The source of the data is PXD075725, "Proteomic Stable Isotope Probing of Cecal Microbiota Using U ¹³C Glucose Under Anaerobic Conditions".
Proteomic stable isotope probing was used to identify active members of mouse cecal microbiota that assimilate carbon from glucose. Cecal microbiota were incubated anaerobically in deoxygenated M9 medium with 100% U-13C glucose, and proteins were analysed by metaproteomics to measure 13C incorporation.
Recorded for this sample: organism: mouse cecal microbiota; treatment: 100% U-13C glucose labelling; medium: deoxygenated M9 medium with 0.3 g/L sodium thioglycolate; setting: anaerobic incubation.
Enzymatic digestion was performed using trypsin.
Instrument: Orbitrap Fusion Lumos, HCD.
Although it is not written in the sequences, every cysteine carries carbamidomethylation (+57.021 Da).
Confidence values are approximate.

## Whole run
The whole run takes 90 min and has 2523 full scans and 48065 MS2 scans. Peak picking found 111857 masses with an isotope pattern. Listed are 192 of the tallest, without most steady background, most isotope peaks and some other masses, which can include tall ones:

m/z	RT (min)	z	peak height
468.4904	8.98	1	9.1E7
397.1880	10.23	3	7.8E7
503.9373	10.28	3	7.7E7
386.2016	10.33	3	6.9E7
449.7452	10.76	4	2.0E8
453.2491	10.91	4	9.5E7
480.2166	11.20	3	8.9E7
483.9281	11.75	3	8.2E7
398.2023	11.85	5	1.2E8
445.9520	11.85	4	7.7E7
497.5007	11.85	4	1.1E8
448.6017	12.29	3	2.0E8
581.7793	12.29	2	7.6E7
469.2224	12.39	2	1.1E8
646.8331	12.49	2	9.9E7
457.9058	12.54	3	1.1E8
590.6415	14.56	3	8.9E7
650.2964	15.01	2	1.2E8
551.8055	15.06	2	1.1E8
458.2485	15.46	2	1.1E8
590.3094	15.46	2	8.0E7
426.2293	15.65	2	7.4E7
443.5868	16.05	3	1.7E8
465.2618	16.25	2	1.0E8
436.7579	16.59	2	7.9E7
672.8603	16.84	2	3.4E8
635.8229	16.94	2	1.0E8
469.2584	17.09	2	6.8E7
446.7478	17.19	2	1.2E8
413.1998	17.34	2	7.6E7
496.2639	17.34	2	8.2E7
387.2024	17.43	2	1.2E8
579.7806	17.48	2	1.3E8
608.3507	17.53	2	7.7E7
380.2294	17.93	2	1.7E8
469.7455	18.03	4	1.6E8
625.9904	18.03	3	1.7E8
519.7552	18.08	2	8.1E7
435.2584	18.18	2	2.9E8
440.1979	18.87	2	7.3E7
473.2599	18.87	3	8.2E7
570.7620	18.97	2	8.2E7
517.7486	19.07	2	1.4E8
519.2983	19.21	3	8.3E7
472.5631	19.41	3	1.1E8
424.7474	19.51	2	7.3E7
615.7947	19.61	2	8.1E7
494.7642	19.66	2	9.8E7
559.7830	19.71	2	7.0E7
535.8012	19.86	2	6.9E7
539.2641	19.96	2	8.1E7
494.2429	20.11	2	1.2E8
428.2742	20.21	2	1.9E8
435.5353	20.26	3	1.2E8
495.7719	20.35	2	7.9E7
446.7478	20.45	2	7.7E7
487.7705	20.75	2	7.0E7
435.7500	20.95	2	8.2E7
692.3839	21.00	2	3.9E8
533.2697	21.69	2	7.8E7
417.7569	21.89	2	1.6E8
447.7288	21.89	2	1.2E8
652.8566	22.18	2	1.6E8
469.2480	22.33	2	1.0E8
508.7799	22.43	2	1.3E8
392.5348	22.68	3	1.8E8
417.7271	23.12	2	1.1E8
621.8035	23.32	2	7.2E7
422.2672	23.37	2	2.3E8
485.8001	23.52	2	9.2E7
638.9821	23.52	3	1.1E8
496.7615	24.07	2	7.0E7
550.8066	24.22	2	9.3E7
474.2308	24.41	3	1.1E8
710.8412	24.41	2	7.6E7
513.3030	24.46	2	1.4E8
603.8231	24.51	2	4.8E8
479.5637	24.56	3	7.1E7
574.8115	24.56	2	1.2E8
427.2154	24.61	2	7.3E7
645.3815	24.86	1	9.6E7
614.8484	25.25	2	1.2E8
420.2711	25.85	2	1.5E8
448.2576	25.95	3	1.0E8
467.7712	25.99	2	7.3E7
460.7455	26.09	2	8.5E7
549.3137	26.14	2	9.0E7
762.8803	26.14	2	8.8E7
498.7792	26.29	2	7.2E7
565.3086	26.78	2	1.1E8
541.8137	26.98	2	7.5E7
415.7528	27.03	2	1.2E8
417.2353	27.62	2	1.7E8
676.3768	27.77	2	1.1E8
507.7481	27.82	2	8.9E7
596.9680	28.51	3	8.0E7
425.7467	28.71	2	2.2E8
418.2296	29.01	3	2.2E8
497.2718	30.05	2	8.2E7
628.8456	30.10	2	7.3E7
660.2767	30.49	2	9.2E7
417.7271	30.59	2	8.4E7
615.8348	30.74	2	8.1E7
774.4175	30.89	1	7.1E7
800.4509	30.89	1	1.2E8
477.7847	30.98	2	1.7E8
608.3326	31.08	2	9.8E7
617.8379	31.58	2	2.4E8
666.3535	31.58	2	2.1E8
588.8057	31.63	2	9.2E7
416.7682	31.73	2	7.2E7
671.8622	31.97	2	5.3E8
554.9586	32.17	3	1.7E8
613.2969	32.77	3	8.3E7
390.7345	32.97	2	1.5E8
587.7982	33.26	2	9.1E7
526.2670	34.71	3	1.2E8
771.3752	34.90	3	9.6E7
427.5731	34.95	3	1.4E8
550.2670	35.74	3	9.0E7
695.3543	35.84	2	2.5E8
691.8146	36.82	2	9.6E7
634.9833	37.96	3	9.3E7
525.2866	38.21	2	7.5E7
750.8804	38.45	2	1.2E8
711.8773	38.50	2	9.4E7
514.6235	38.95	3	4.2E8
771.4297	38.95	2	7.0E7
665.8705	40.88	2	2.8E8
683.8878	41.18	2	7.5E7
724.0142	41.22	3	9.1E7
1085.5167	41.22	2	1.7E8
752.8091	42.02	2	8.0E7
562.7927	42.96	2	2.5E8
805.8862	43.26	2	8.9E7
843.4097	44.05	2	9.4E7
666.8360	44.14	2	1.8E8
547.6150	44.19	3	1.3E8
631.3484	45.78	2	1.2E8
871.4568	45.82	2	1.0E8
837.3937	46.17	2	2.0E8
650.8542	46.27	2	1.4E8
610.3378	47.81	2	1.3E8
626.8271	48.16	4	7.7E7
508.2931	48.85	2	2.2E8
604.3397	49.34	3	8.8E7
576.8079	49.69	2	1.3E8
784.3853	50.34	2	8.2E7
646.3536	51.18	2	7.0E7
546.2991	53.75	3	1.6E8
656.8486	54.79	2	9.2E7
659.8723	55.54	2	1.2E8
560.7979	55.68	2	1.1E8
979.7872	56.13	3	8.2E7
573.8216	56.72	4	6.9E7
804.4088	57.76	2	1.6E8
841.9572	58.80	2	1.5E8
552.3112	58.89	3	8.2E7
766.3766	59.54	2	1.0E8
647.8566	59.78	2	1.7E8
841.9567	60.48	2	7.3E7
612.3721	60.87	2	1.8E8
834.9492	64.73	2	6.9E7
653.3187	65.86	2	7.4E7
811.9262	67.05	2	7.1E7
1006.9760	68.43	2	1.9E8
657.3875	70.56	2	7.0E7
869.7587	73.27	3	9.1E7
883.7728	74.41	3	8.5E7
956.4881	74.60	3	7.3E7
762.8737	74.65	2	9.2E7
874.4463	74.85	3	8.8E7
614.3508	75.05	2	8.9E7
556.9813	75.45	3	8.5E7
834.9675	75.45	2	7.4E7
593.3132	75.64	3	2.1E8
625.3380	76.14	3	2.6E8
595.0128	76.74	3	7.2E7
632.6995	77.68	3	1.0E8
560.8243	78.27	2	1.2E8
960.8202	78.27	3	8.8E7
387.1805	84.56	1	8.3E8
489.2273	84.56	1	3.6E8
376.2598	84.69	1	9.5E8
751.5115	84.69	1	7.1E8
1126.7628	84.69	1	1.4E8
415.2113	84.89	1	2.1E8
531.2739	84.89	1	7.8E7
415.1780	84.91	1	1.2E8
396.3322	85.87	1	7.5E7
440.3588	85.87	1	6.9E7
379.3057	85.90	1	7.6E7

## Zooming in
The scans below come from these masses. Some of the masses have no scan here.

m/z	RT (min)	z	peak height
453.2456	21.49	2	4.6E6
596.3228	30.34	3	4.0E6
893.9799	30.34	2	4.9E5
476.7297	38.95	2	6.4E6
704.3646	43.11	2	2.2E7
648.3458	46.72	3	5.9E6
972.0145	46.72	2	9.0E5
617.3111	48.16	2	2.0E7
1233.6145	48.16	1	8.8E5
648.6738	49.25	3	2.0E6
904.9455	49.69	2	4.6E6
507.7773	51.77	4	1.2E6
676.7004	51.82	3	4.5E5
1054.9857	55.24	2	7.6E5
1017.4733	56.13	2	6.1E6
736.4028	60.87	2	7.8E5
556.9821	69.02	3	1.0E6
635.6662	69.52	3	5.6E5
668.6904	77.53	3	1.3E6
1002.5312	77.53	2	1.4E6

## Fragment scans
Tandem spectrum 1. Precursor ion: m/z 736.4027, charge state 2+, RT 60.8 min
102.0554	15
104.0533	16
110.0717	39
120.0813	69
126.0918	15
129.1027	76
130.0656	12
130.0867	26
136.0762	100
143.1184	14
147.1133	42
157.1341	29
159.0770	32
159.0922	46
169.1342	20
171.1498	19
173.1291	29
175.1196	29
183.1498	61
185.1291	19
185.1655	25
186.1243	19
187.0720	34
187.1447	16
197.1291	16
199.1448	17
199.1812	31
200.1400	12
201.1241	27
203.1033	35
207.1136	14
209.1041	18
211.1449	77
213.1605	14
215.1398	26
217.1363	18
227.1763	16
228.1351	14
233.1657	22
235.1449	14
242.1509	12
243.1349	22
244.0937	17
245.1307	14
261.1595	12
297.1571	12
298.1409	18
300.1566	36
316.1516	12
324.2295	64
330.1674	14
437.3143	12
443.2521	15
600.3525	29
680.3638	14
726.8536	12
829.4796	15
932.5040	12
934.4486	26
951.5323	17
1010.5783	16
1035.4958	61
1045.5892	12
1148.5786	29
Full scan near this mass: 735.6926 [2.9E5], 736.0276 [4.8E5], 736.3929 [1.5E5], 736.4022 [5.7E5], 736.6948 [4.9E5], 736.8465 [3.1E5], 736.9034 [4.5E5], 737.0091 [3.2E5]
Fragment annotation: y1 +K 147.1133, y5 600.3525, y8 +SCS 934.4486, y9 +T 1035.4958, y10 +I 1148.5786, b2 +LP 211.1449, b3 +L 324.2295, b4 +I 437.3143, y1-H2O 129.1027, y1-NH3 130.0867, a2 183.1498, imm W 159.0922
Rank 1: LPLITSCSPGWIK, probability 99%

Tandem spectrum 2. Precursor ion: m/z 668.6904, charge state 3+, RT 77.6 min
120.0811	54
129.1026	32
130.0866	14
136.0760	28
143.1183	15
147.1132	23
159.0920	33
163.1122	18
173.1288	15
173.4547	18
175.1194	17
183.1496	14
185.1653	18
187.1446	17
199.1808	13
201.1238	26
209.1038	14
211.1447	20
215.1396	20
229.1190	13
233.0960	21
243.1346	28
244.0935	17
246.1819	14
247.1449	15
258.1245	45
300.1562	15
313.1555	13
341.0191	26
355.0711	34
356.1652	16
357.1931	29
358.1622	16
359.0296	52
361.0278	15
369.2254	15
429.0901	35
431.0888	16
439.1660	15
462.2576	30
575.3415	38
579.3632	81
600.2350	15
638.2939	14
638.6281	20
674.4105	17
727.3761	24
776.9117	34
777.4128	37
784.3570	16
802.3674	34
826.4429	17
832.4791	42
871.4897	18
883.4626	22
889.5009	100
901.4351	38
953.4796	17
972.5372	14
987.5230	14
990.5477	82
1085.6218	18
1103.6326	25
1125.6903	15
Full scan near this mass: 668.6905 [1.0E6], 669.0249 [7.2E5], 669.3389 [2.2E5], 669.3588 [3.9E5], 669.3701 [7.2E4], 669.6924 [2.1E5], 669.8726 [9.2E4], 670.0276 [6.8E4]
Fragment annotation: y1 +K 147.1132, y2 +V 246.1819, y4 +SE 462.2576, y5 +I 575.3415, y6 +V 674.4105, y8 +GT 832.4791, y9 +G 889.5009, y10 +T 990.5477, y11 +L 1103.6326, b7 802.3674, b8 +V 901.4351, y1-H2O 129.1026, y1-NH3 130.0866, y9-H2O 871.4897, y10-H2O 972.5372, y11-H2O 1085.6218, b3-H2O 356.1652, b5-H2O 600.2350, b7-H2O 784.3570, a2 233.0960, internal DIA 300.1562, internal LED 358.1622
Rank 1: EMLEDIAVLTGGTVISEVK, probability 99%

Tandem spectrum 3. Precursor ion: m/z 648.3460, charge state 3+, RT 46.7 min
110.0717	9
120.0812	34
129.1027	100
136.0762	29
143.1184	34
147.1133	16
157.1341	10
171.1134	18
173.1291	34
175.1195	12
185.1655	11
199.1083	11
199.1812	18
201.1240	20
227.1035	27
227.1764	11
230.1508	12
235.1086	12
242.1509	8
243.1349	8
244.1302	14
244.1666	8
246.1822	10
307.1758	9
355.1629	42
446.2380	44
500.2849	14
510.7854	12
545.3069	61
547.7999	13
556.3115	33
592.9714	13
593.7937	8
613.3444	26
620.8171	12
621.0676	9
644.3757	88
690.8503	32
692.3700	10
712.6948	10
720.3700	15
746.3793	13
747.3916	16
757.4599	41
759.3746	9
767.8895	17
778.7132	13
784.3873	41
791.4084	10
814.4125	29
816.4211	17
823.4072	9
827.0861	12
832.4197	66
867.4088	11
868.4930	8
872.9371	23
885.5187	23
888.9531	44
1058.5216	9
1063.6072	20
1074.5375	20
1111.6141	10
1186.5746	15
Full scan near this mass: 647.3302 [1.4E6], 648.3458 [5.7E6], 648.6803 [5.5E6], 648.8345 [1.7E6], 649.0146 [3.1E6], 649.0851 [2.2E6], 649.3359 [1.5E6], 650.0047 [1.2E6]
Fragment annotation: y1 +K 147.1133, y5 446.2380, y6 +V 545.3069, y7 +V 644.3757, y8 +I 757.4599, y9 +Q 885.5187, y11 +PE 1111.6141, y11++ 556.3115, b7 832.4197, b9 +PE 1058.5216, b10 +Q 1186.5746, b10++ 593.7937, y1-H2O 129.1027, y2-NH3 201.1240, y9-NH3 868.4930, y11-NH3++ 547.7999, b3-NH3 355.1629, b7-H2O 814.4125, internal PE-CO 199.1083, internal PE 227.1035, internal QI 242.1509, internal IE 243.1349, imm F 120.0812
Rank 1: ENKIEFAPEQIVVGNGAK, probability 90%

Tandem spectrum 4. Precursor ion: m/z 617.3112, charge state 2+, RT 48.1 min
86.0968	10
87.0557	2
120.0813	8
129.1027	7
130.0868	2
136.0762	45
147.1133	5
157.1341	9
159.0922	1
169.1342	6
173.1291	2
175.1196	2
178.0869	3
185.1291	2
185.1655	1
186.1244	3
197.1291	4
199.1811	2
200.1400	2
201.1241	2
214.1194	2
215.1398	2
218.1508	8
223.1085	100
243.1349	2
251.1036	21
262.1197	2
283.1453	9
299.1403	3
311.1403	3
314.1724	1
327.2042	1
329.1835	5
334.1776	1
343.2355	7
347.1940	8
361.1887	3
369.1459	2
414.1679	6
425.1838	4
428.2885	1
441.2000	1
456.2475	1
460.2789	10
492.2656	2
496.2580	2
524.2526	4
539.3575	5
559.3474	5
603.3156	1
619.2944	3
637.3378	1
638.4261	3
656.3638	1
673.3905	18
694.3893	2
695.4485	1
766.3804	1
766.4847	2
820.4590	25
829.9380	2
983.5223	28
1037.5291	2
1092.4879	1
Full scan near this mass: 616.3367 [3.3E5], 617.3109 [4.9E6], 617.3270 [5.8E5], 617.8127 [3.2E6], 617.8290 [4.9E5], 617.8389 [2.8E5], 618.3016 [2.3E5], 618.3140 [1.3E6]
Fragment annotation: y1 +K 147.1133, y2 +A 218.1508, y3 +E 347.1940, y4 +I 460.2789, y5 +V 559.3474, y6 +N 673.3905, y7 +F 820.4590, y8 +Y 983.5223, y8++ 492.2656, b2 +SY 251.1036, b3 +Y 414.1679, y1-H2O 129.1027, y1-NH3 130.0868, y2-H2O 200.1400, y2-NH3 201.1241, y3-H2O 329.1835, y6-NH3 656.3638, a2 223.1085, internal NV-CO 186.1244, internal NV 214.1194, internal IE-CO 215.1398, internal IE 243.1349, internal FN 262.1197, internal YF-CO 283.1453, internal YF 311.1403, internal IEA 314.1724, internal NVI 327.2042, internal FNV 361.1887, internal YFN 425.1838, internal NVIE 456.2475, internal YFNV 524.2526, imm L/I 86.0968, imm N 87.0557, imm F 120.0813, imm Y 136.0762
Rank 1: SYYFNVIEAK, probability 99%
Probable co-eluting peptide: IGYMAGPLPIAK/2 at m/z 615.85, with b3 334.1776, y4 428.2885, y6 638.4261, y7 695.4485, y8 766.4847

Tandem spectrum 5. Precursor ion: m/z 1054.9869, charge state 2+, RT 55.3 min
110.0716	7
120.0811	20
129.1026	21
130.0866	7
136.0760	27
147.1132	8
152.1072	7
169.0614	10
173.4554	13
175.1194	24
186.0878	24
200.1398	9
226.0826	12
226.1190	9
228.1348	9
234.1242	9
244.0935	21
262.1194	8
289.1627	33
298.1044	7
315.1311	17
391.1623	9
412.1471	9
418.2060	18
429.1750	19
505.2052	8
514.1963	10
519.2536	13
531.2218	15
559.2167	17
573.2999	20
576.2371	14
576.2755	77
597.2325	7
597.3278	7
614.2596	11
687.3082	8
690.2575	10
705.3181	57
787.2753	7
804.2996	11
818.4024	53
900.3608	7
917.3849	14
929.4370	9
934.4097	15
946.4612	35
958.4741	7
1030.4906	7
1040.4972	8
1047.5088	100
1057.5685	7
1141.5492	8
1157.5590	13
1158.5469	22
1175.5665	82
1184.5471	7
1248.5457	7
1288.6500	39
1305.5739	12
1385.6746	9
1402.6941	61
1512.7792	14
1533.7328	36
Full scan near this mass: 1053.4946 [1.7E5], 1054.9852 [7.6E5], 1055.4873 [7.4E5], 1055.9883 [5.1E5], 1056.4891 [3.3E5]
Fragment annotation: y1 +R 175.1194, y2 +N 289.1627, y3 +E 418.2060, y4 +T 519.2536, y5 +G 576.2755, y6 +E 705.3181, y7 +L 818.4024, y8 +Q 946.4612, y9 +T 1047.5088, y10 +Q 1175.5665, y11 +L 1288.6500, y12 +N 1402.6941, y13 +M 1533.7328, b2 +AN 186.0878, b3 +E 315.1311, b4 +N 429.1750, b5 +F 576.2371, b8 +MNL 934.4097, y6-H2O 687.3082, y8-NH3 929.4370, y9-NH3 1030.4906, y10-H2O 1157.5590, y10-NH3 1158.5469, y12-NH3 1385.6746, b2-NH3 169.0614, b3-NH3 298.1044, b4-NH3 412.1471, b5-NH3 559.2167, b6-NH3 690.2575, b7-NH3 804.2996, b8-NH3 917.3849, internal NL-CO 200.1398, internal NE-H2O 226.0826, internal NL 228.1348, internal NF-CO 234.1242, internal NE 244.0935, internal NF 262.1194, internal ENF 391.1623, internal NENF 505.2052, imm F 120.0811
Rank 1: ANENFMNLQTQLEGTENR, probability 99%

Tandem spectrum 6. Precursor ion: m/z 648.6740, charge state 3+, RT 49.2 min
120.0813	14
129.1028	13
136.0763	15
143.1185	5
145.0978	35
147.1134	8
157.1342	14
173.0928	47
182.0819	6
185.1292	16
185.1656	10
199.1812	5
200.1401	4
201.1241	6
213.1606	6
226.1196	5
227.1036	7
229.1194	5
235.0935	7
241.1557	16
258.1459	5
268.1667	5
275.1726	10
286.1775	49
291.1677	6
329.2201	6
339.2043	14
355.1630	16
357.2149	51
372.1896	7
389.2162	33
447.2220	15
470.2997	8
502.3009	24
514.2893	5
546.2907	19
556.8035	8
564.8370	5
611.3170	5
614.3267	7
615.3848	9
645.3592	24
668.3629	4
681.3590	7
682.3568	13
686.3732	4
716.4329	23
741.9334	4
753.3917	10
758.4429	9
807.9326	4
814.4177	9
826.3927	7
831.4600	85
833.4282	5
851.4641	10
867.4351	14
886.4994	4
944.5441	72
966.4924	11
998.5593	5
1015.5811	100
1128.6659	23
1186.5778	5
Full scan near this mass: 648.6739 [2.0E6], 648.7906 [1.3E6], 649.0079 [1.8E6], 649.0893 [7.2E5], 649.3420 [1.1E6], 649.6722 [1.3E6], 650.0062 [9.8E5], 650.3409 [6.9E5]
Against scan 3, this peptide measures about 0.98 Da heavier. Shared peaks include scan 3's b10 and y1. Shifted by that mass: that scan's y5 to 447.2220, y6 to 546.2907, y7 to 645.3592, y8 to 758.4429, y9 to 886.4994.
Fragment annotation: y1 +K 147.1134, y3 +GA 275.1726, y5 +GN[Deamidated] 447.2220, y6 +V 546.2907, y7 +V 645.3592, y8 +I 758.4429, y9 +Q 886.4994, y11++ +PE 556.8035, b3 +ENK 372.1896, b10 1186.5778, y1-H2O 129.1028, y2-H2O 200.1401, y2-NH3 201.1241, y3-NH3 258.1459, b3-NH3 355.1630, b7-H2O 814.4177, imm F 120.0813
Rank 1: ENKIEFAPEQIVVGN[Deamidated]GAK, probability 80%; something unlisted, probability 20%

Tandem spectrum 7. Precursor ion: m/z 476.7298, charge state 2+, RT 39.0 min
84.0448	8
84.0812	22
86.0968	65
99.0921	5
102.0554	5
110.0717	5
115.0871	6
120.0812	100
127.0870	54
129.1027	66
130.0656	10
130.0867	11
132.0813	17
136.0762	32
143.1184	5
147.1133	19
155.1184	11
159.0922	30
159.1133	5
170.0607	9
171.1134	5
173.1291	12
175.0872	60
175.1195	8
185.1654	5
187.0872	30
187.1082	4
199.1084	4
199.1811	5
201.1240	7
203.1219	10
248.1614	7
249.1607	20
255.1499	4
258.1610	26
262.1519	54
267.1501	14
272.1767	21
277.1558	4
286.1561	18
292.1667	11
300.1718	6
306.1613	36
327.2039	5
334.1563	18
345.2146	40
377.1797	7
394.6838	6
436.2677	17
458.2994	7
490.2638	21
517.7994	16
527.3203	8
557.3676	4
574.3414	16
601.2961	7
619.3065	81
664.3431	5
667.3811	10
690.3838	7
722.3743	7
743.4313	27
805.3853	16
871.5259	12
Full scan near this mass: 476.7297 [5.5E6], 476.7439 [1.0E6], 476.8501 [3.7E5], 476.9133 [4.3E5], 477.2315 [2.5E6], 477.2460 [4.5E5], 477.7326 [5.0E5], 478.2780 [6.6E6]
Fragment annotation: y1 +R 175.1195, y2 +S 262.1519, y3 +D 377.1797, y4 +L 490.2638, y5 +E 619.3065, y6 +W 805.3853, b2 +FW 334.1563, y5-H2O 601.2961, y6-NH3++ 394.6838, a2 306.1613, imm E-H2O 84.0448, imm L/I 86.0968, imm E 102.0554, imm F 120.0812, imm W 159.0922
Rank 1: FWELDSR, probability 95%

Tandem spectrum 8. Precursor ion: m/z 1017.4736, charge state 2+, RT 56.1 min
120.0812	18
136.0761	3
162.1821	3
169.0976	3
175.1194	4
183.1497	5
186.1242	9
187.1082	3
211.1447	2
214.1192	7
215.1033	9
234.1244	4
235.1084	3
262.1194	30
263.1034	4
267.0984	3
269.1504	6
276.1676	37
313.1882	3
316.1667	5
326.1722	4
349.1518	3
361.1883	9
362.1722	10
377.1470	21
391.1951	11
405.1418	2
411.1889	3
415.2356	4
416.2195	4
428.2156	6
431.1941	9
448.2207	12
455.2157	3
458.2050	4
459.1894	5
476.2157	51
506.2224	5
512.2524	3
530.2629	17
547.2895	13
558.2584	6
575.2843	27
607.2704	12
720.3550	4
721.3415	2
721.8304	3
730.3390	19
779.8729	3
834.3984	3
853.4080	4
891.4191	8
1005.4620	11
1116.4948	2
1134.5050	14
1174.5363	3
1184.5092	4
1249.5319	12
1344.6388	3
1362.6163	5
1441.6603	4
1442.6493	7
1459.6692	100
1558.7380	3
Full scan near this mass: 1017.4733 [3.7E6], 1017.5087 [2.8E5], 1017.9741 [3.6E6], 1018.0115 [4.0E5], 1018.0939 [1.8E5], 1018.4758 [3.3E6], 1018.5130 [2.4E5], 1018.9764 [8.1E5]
Fragment annotation: y1 +R 175.1194, y2 +T 276.1676, y3 +D 391.1951, y4 +D 506.2224, y5 +T 607.2704, y6 +I 720.3550, y7 +N 834.3984, y8 +G 891.4191, y9 +N 1005.4620, y10 +E 1134.5050, y11 +D 1249.5319, y12 +L 1362.6163, y13 +P 1459.6692, y13++ 730.3390, y14 +V 1558.7380, y14++ 779.8729, b2 +VD 215.1033, b3 +F 362.1722, b4 +N 476.2157, b5 +V 575.2843, y10-H2O 1116.4948, y13-H2O 1441.6603, y13-NH3 1442.6493, y13-NH3++ 721.8304, b4-H2O 458.2050, b4-NH3 459.1894, b5-NH3 558.2584, a2 187.1082, a4 448.2207, a5 547.2895, internal PL-CO 183.1497, internal NV-CO 186.1242, internal PL 211.1447, internal NV 214.1192, internal FN-CO 234.1244, internal DF-CO 235.1084, internal FN 262.1194, internal DF 263.1034, internal PLD 326.1722, internal FNV 361.1883, internal DFN 377.1470, internal PLDE 455.2157, imm F 120.0812
Rank 1: VDFNVPLDENGNITDDTR, probability 75%; something unlisted, probability 25%

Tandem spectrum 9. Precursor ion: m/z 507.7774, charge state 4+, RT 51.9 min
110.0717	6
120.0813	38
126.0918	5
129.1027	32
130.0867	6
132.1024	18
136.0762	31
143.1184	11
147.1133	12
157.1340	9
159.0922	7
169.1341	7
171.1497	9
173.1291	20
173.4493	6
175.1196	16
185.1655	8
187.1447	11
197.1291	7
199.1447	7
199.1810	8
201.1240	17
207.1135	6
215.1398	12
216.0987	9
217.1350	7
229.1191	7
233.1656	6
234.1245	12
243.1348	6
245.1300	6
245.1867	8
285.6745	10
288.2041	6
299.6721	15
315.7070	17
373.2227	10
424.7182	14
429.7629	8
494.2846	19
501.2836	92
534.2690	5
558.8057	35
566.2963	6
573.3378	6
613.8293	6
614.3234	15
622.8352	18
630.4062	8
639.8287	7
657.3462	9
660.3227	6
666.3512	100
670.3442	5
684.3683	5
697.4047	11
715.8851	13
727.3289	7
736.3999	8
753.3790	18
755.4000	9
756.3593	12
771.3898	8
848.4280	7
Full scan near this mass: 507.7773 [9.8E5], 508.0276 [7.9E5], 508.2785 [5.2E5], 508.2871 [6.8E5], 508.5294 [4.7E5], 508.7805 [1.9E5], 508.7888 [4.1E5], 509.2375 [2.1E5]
Fragment annotation: y1 +R 175.1196, y5 630.4062, y5++ 315.7070, y6++ +D 373.2227, y7++ +I 429.7629, y8++ +E 494.2846, y9++ +E 558.8057, y10++ +Q 622.8352, y11++ +S 666.3512, y12++ +V 715.8851, b5 501.2836, b6++ +P 299.6721, b7 +V 697.4047, y10-H2O++ 613.8293, y10-NH3++ 614.3234, y11-H2O++ 657.3462, y13-H2O++ 755.4000, internal PV-CO 169.1341, internal PV 197.1291, internal ID-CO 201.1240, internal EI-CO 215.1398, internal SQ 216.0987, internal PF-CO 217.1350, internal ID 229.1191, internal EI 243.1348, internal PF 245.1300, imm F 120.0813
Rank 1: GAKPFPVSQEEIDSVLRR, probability 99%

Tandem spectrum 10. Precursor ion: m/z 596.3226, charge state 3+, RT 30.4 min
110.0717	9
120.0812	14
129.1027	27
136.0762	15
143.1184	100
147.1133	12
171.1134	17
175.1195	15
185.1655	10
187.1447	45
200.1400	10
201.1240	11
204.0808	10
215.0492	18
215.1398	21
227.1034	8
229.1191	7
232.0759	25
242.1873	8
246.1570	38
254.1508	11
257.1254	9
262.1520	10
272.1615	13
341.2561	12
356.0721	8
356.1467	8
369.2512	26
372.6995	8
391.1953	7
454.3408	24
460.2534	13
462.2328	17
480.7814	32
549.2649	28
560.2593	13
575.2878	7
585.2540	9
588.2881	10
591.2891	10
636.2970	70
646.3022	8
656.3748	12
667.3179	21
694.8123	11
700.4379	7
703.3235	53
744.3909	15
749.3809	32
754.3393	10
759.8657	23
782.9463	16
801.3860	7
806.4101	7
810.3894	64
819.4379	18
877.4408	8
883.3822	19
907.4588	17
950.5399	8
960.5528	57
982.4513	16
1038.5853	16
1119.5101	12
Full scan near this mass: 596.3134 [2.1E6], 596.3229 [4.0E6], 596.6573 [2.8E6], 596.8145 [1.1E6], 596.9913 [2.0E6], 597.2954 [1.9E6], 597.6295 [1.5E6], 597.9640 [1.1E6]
Fragment annotation: y1 +R 175.1195, y2 +S 262.1520, y3 +E 391.1953, y4 +A 462.2328, y5 +S 549.2649, y6 +S 636.2970, y7 +L 749.3809, y8 +Q 877.4408, y12++ 667.3179, b2 +IK 242.1873, b3 +V 341.2561, b4 +I 454.3408, b9 1038.5853, internal PEE 356.1467, internal PEETQ 585.2540
Rank 1: IKVIPEETQLSSAESR, probability 99%

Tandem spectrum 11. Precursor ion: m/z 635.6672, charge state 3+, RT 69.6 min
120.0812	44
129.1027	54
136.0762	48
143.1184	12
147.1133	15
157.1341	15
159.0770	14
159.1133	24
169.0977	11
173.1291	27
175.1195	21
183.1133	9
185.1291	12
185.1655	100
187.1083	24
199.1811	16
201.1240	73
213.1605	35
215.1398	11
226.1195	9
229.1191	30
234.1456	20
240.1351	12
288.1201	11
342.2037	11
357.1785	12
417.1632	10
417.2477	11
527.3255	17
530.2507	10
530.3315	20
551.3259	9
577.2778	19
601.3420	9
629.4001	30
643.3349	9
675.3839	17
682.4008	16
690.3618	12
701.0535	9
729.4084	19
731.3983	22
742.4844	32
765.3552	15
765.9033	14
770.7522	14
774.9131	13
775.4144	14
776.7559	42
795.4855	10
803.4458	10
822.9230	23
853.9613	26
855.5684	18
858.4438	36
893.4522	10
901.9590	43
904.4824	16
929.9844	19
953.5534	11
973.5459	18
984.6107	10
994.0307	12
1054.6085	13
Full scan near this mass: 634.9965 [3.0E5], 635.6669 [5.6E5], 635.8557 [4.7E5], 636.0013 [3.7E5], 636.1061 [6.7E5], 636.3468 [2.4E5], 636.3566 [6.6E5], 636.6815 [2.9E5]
Fragment annotation: y1 +R 175.1195, y6 682.4008, y7 +I 795.4855, y9 +SA 953.5534, y10 +T 1054.6085, y11++ +F 601.3420, y13++ +PY 731.3983, y14++ +S 774.9131, b2 +DL 229.1191, b3 +Q 357.1785, y14-H2O++ 765.9033, a2 201.1240, imm F 120.0812, imm Y 136.0762, y14++ 13C 775.4144
Rank 1: DLQSPYFTSAIALVHSR, probability 99%

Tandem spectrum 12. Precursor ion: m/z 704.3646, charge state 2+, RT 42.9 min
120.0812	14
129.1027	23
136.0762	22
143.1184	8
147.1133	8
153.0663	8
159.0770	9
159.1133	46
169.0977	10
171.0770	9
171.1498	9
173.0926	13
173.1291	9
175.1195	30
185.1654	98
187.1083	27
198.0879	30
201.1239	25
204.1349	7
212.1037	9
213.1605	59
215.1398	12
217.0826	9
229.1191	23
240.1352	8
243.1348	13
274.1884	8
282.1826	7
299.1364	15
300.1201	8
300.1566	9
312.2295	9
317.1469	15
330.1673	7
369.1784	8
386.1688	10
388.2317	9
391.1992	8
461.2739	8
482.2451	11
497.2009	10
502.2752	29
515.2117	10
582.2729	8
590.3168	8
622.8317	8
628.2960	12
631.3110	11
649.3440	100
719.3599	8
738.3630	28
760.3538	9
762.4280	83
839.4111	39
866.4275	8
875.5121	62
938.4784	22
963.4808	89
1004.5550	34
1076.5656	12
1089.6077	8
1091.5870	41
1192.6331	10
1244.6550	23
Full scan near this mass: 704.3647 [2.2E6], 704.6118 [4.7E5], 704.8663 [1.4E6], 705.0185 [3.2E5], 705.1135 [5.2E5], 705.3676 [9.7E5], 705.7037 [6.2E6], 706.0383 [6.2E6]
Fragment annotation: y1 +R 175.1195, y2 +V 274.1884, y3 +N 388.2317, y4 +N 502.2752, y5 +F 649.3440, y6 +I 762.4280, y7 +L 875.5121, y8 +E 1004.5550, y9 +S 1091.5870, y10 +T 1192.6331, b4 317.1469, b3-H2O 198.0879, b4-H2O 299.1364, b5-H2O 386.1688, b6-H2O 515.2117, b7-H2O 628.2960, internal SEL 330.1673, imm F 120.0812
Rank 1: GSATSELIFNNVR, probability 99%

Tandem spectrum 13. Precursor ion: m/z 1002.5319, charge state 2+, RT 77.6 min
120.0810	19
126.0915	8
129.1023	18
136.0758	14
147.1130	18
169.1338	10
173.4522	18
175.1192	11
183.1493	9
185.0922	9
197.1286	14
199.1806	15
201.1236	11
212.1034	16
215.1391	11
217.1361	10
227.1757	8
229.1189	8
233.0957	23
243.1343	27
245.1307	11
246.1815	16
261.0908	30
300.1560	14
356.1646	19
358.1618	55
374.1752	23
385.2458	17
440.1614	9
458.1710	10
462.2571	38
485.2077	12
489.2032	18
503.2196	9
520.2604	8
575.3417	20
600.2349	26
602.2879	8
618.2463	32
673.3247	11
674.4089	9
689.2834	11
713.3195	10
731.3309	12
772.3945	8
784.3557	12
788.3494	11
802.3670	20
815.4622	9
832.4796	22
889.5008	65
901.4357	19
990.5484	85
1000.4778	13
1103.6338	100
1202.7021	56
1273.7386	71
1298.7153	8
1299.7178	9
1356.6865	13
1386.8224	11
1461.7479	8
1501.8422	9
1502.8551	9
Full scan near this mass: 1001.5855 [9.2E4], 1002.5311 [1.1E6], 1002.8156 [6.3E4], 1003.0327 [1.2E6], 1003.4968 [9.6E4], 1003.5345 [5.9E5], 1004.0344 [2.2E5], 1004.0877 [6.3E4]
Same neutral mass as scan 2, in a different charge state and at about the same time. The peaks in common include scan 2's y2, y4, y5, y6, y8, y9, y10 and y11.
Fragment annotation: y1 +K 147.1130, y2 +V 246.1815, y4 +SE 462.2571, y5 +I 575.3417, y6 +V 674.4089, y8 +GT 832.4796, y9 +G 889.5008, y10 +T 990.5484, y11 +L 1103.6338, y12 +V 1202.7021, y13 +A 1273.7386, y14 +I 1386.8224, y15 +D 1501.8422, b2 +EM 261.0908, b3 +L 374.1752, b4 +E 503.2196, b5 +D 618.2463, b6 +I 731.3309, b7 +A 802.3670, b8 +V 901.4357, y1-H2O 129.1023, b3-H2O 356.1646, b4-H2O 485.2077, b5-H2O 600.2349, b6-H2O 713.3195, b7-H2O 784.3557, a2 233.0957, internal LT-H2O 197.1286, internal TV 201.1236, internal LT 215.1391, internal ML-CO 217.1361, internal DI 229.1189, internal LE 243.1343, internal ML 245.1307, internal DIA 300.1560, internal LED 358.1618, internal AVLT 385.2458, internal MLED 489.2032, y15 13C 1502.8551
Rank 1: EMLEDIAVLTGGTVISEVK, probability 99%

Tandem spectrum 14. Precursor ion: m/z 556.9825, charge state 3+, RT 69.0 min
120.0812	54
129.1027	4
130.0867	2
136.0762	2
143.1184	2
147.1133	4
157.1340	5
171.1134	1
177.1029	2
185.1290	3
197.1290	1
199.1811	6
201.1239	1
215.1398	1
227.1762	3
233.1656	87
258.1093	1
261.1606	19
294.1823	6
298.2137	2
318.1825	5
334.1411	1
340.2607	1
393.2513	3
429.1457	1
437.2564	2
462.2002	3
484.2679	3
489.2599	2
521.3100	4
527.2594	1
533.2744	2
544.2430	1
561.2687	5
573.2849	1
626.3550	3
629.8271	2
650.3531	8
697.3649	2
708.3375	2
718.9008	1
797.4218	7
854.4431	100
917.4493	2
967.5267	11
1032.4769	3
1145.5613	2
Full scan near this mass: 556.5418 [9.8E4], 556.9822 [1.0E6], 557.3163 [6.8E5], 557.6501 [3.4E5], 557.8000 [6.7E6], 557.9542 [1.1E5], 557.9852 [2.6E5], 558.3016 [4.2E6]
Fragment annotation: y1 +K 147.1133, y5 527.2594, y7 +GL 697.3649, y9 +GY 917.4493, y10 +D 1032.4769, y11 +L 1145.5613, y11++ 573.2849, y12++ +I 629.8271, b2 +AL 185.1290, b3 +L 298.2137, y1-H2O 129.1027, y1-NH3 130.0867, y2-NH3 201.1239, a2 157.1340, imm Y 136.0762
Rank 1: ALLIILDGYGLGDHAK, probability 90%
Probable co-eluting peptide: FLGFEQVFK/2 at m/z 557.80, with b2 261.1606, y2 294.1823, b3 318.1825, y3 393.2513, y4 521.3100, y5 650.3531, y6 797.4218, y7 854.4431, y8 967.5267

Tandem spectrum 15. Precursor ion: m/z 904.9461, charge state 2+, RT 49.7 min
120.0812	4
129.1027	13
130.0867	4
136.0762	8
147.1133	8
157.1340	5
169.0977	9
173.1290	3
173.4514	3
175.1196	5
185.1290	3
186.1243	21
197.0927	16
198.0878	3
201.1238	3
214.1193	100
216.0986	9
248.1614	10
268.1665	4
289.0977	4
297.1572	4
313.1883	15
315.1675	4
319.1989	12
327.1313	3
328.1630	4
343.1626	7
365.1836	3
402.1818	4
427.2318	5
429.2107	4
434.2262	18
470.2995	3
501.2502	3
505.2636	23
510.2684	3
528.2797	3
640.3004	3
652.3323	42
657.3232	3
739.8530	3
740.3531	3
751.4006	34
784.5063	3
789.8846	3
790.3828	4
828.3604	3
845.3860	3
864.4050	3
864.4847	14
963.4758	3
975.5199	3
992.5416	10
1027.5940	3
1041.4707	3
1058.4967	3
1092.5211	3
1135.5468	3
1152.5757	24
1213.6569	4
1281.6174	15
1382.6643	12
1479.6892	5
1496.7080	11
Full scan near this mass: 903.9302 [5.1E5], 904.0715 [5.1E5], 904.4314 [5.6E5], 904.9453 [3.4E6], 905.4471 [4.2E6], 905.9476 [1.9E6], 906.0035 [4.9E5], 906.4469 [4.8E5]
Fragment annotation: y1 +K 147.1133, y2 +T 248.1614, y3 +A 319.1989, y4 +D 434.2262, y5 +A 505.2636, y6 +F 652.3323, y7 +V 751.4006, y8 +I 864.4847, y9 +Q 992.5416, y10 +C 1152.5757, y11 +E 1281.6174, y12 +T 1382.6643, y13 +N 1496.7080, b2 +VN 214.1193, b3 +V 313.1883, b4 +N 427.2318, b5 +T 528.2797, b6 +E 657.3232, b9 +CQI 1058.4967, y1-H2O 129.1027, y1-NH3 130.0867, y9-NH3 975.5199, y10-NH3 1135.5468, y13-NH3 1479.6892, y13-H2O++ 739.8530, y14-NH3++ 789.8846, b2-NH3 197.0927, b5-H2O 510.2684, b6-NH3 640.3004, b9-NH3 1041.4707, a2 186.1243, internal NT-H2O 198.0878, internal NT 216.0986, internal CQ 289.0977, internal VNT-H2O 297.1572, internal VNT 315.1675, internal NVN 328.1630, internal CQI 402.1818, internal NVNT 429.2107, internal CQIV 501.2502, imm F 120.0812, y13-H2O++ 13C 740.3531, y14-NH3++ 13C 790.3828
Rank 1: VNVNTECQIVFADATK, probability 99%

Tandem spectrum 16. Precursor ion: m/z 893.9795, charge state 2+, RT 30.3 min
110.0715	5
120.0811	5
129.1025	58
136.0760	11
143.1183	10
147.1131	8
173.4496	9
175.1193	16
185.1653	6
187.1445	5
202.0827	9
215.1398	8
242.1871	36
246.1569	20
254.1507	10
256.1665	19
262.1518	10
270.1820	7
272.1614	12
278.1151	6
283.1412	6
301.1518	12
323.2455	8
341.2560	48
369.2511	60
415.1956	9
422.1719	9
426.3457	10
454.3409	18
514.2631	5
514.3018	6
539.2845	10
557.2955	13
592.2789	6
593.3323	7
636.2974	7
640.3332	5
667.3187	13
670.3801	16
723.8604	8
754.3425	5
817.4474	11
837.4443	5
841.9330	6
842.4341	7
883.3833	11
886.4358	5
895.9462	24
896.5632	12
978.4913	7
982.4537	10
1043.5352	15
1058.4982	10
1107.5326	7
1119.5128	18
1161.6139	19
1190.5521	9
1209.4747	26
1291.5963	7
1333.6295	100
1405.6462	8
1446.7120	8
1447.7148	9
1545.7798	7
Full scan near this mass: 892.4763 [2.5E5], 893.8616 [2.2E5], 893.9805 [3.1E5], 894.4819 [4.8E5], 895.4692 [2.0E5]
Same neutral mass as scan 10, in a different charge state and at about the same time. The peaks in common include that scan's b2, b3, b4, y1, y2, y6 and y12++.
Fragment annotation: y1 +R 175.1193, y2 +S 262.1518, y6 636.2974, y9 +TQL 978.4913, y10 +E 1107.5326, y12 +PE 1333.6295, y12++ 667.3187, y13 +I 1446.7120, y13++ 723.8604, y14 +V 1545.7798, y15++ +K 837.4443, b2 +IK 242.1871, b3 +V 341.2560, b4 +I 454.3409, b3-H2O 323.2455, a4 426.3457, y13 13C 1447.7148
Rank 1: IKVIPEETQLSSAESR, probability 99%

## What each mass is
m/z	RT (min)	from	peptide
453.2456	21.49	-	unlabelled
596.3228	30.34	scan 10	IKVIPEETQLSSAESR
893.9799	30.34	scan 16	IKVIPEETQLSSAESR
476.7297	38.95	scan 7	FWELDSR
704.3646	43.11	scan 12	GSATSELIFNNVR
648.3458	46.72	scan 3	ENKIEFAPEQIVVGNGAK
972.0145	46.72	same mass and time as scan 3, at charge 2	ENKIEFAPEQIVVGNGAK
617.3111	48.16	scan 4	SYYFNVIEAK
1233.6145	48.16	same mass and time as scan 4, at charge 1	SYYFNVIEAK
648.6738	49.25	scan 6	ENKIEFAPEQIVVGN[Deamidated]GAK (uncertain)
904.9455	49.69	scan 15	VNVNTECQIVFADATK
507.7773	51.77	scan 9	GAKPFPVSQEEIDSVLRR
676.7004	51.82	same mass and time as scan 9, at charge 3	GAKPFPVSQEEIDSVLRR
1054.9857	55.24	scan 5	ANENFMNLQTQLEGTENR
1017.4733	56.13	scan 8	VDFNVPLDENGNITDDTR (uncertain)
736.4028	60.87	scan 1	LPLITSCSPGWIK
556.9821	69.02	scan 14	ALLIILDGYGLGDHAK
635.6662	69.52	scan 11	DLQSPYFTSAIALVHSR
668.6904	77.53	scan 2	EMLEDIAVLTGGTVISEVK
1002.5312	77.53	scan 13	EMLEDIAVLTGGTVISEVK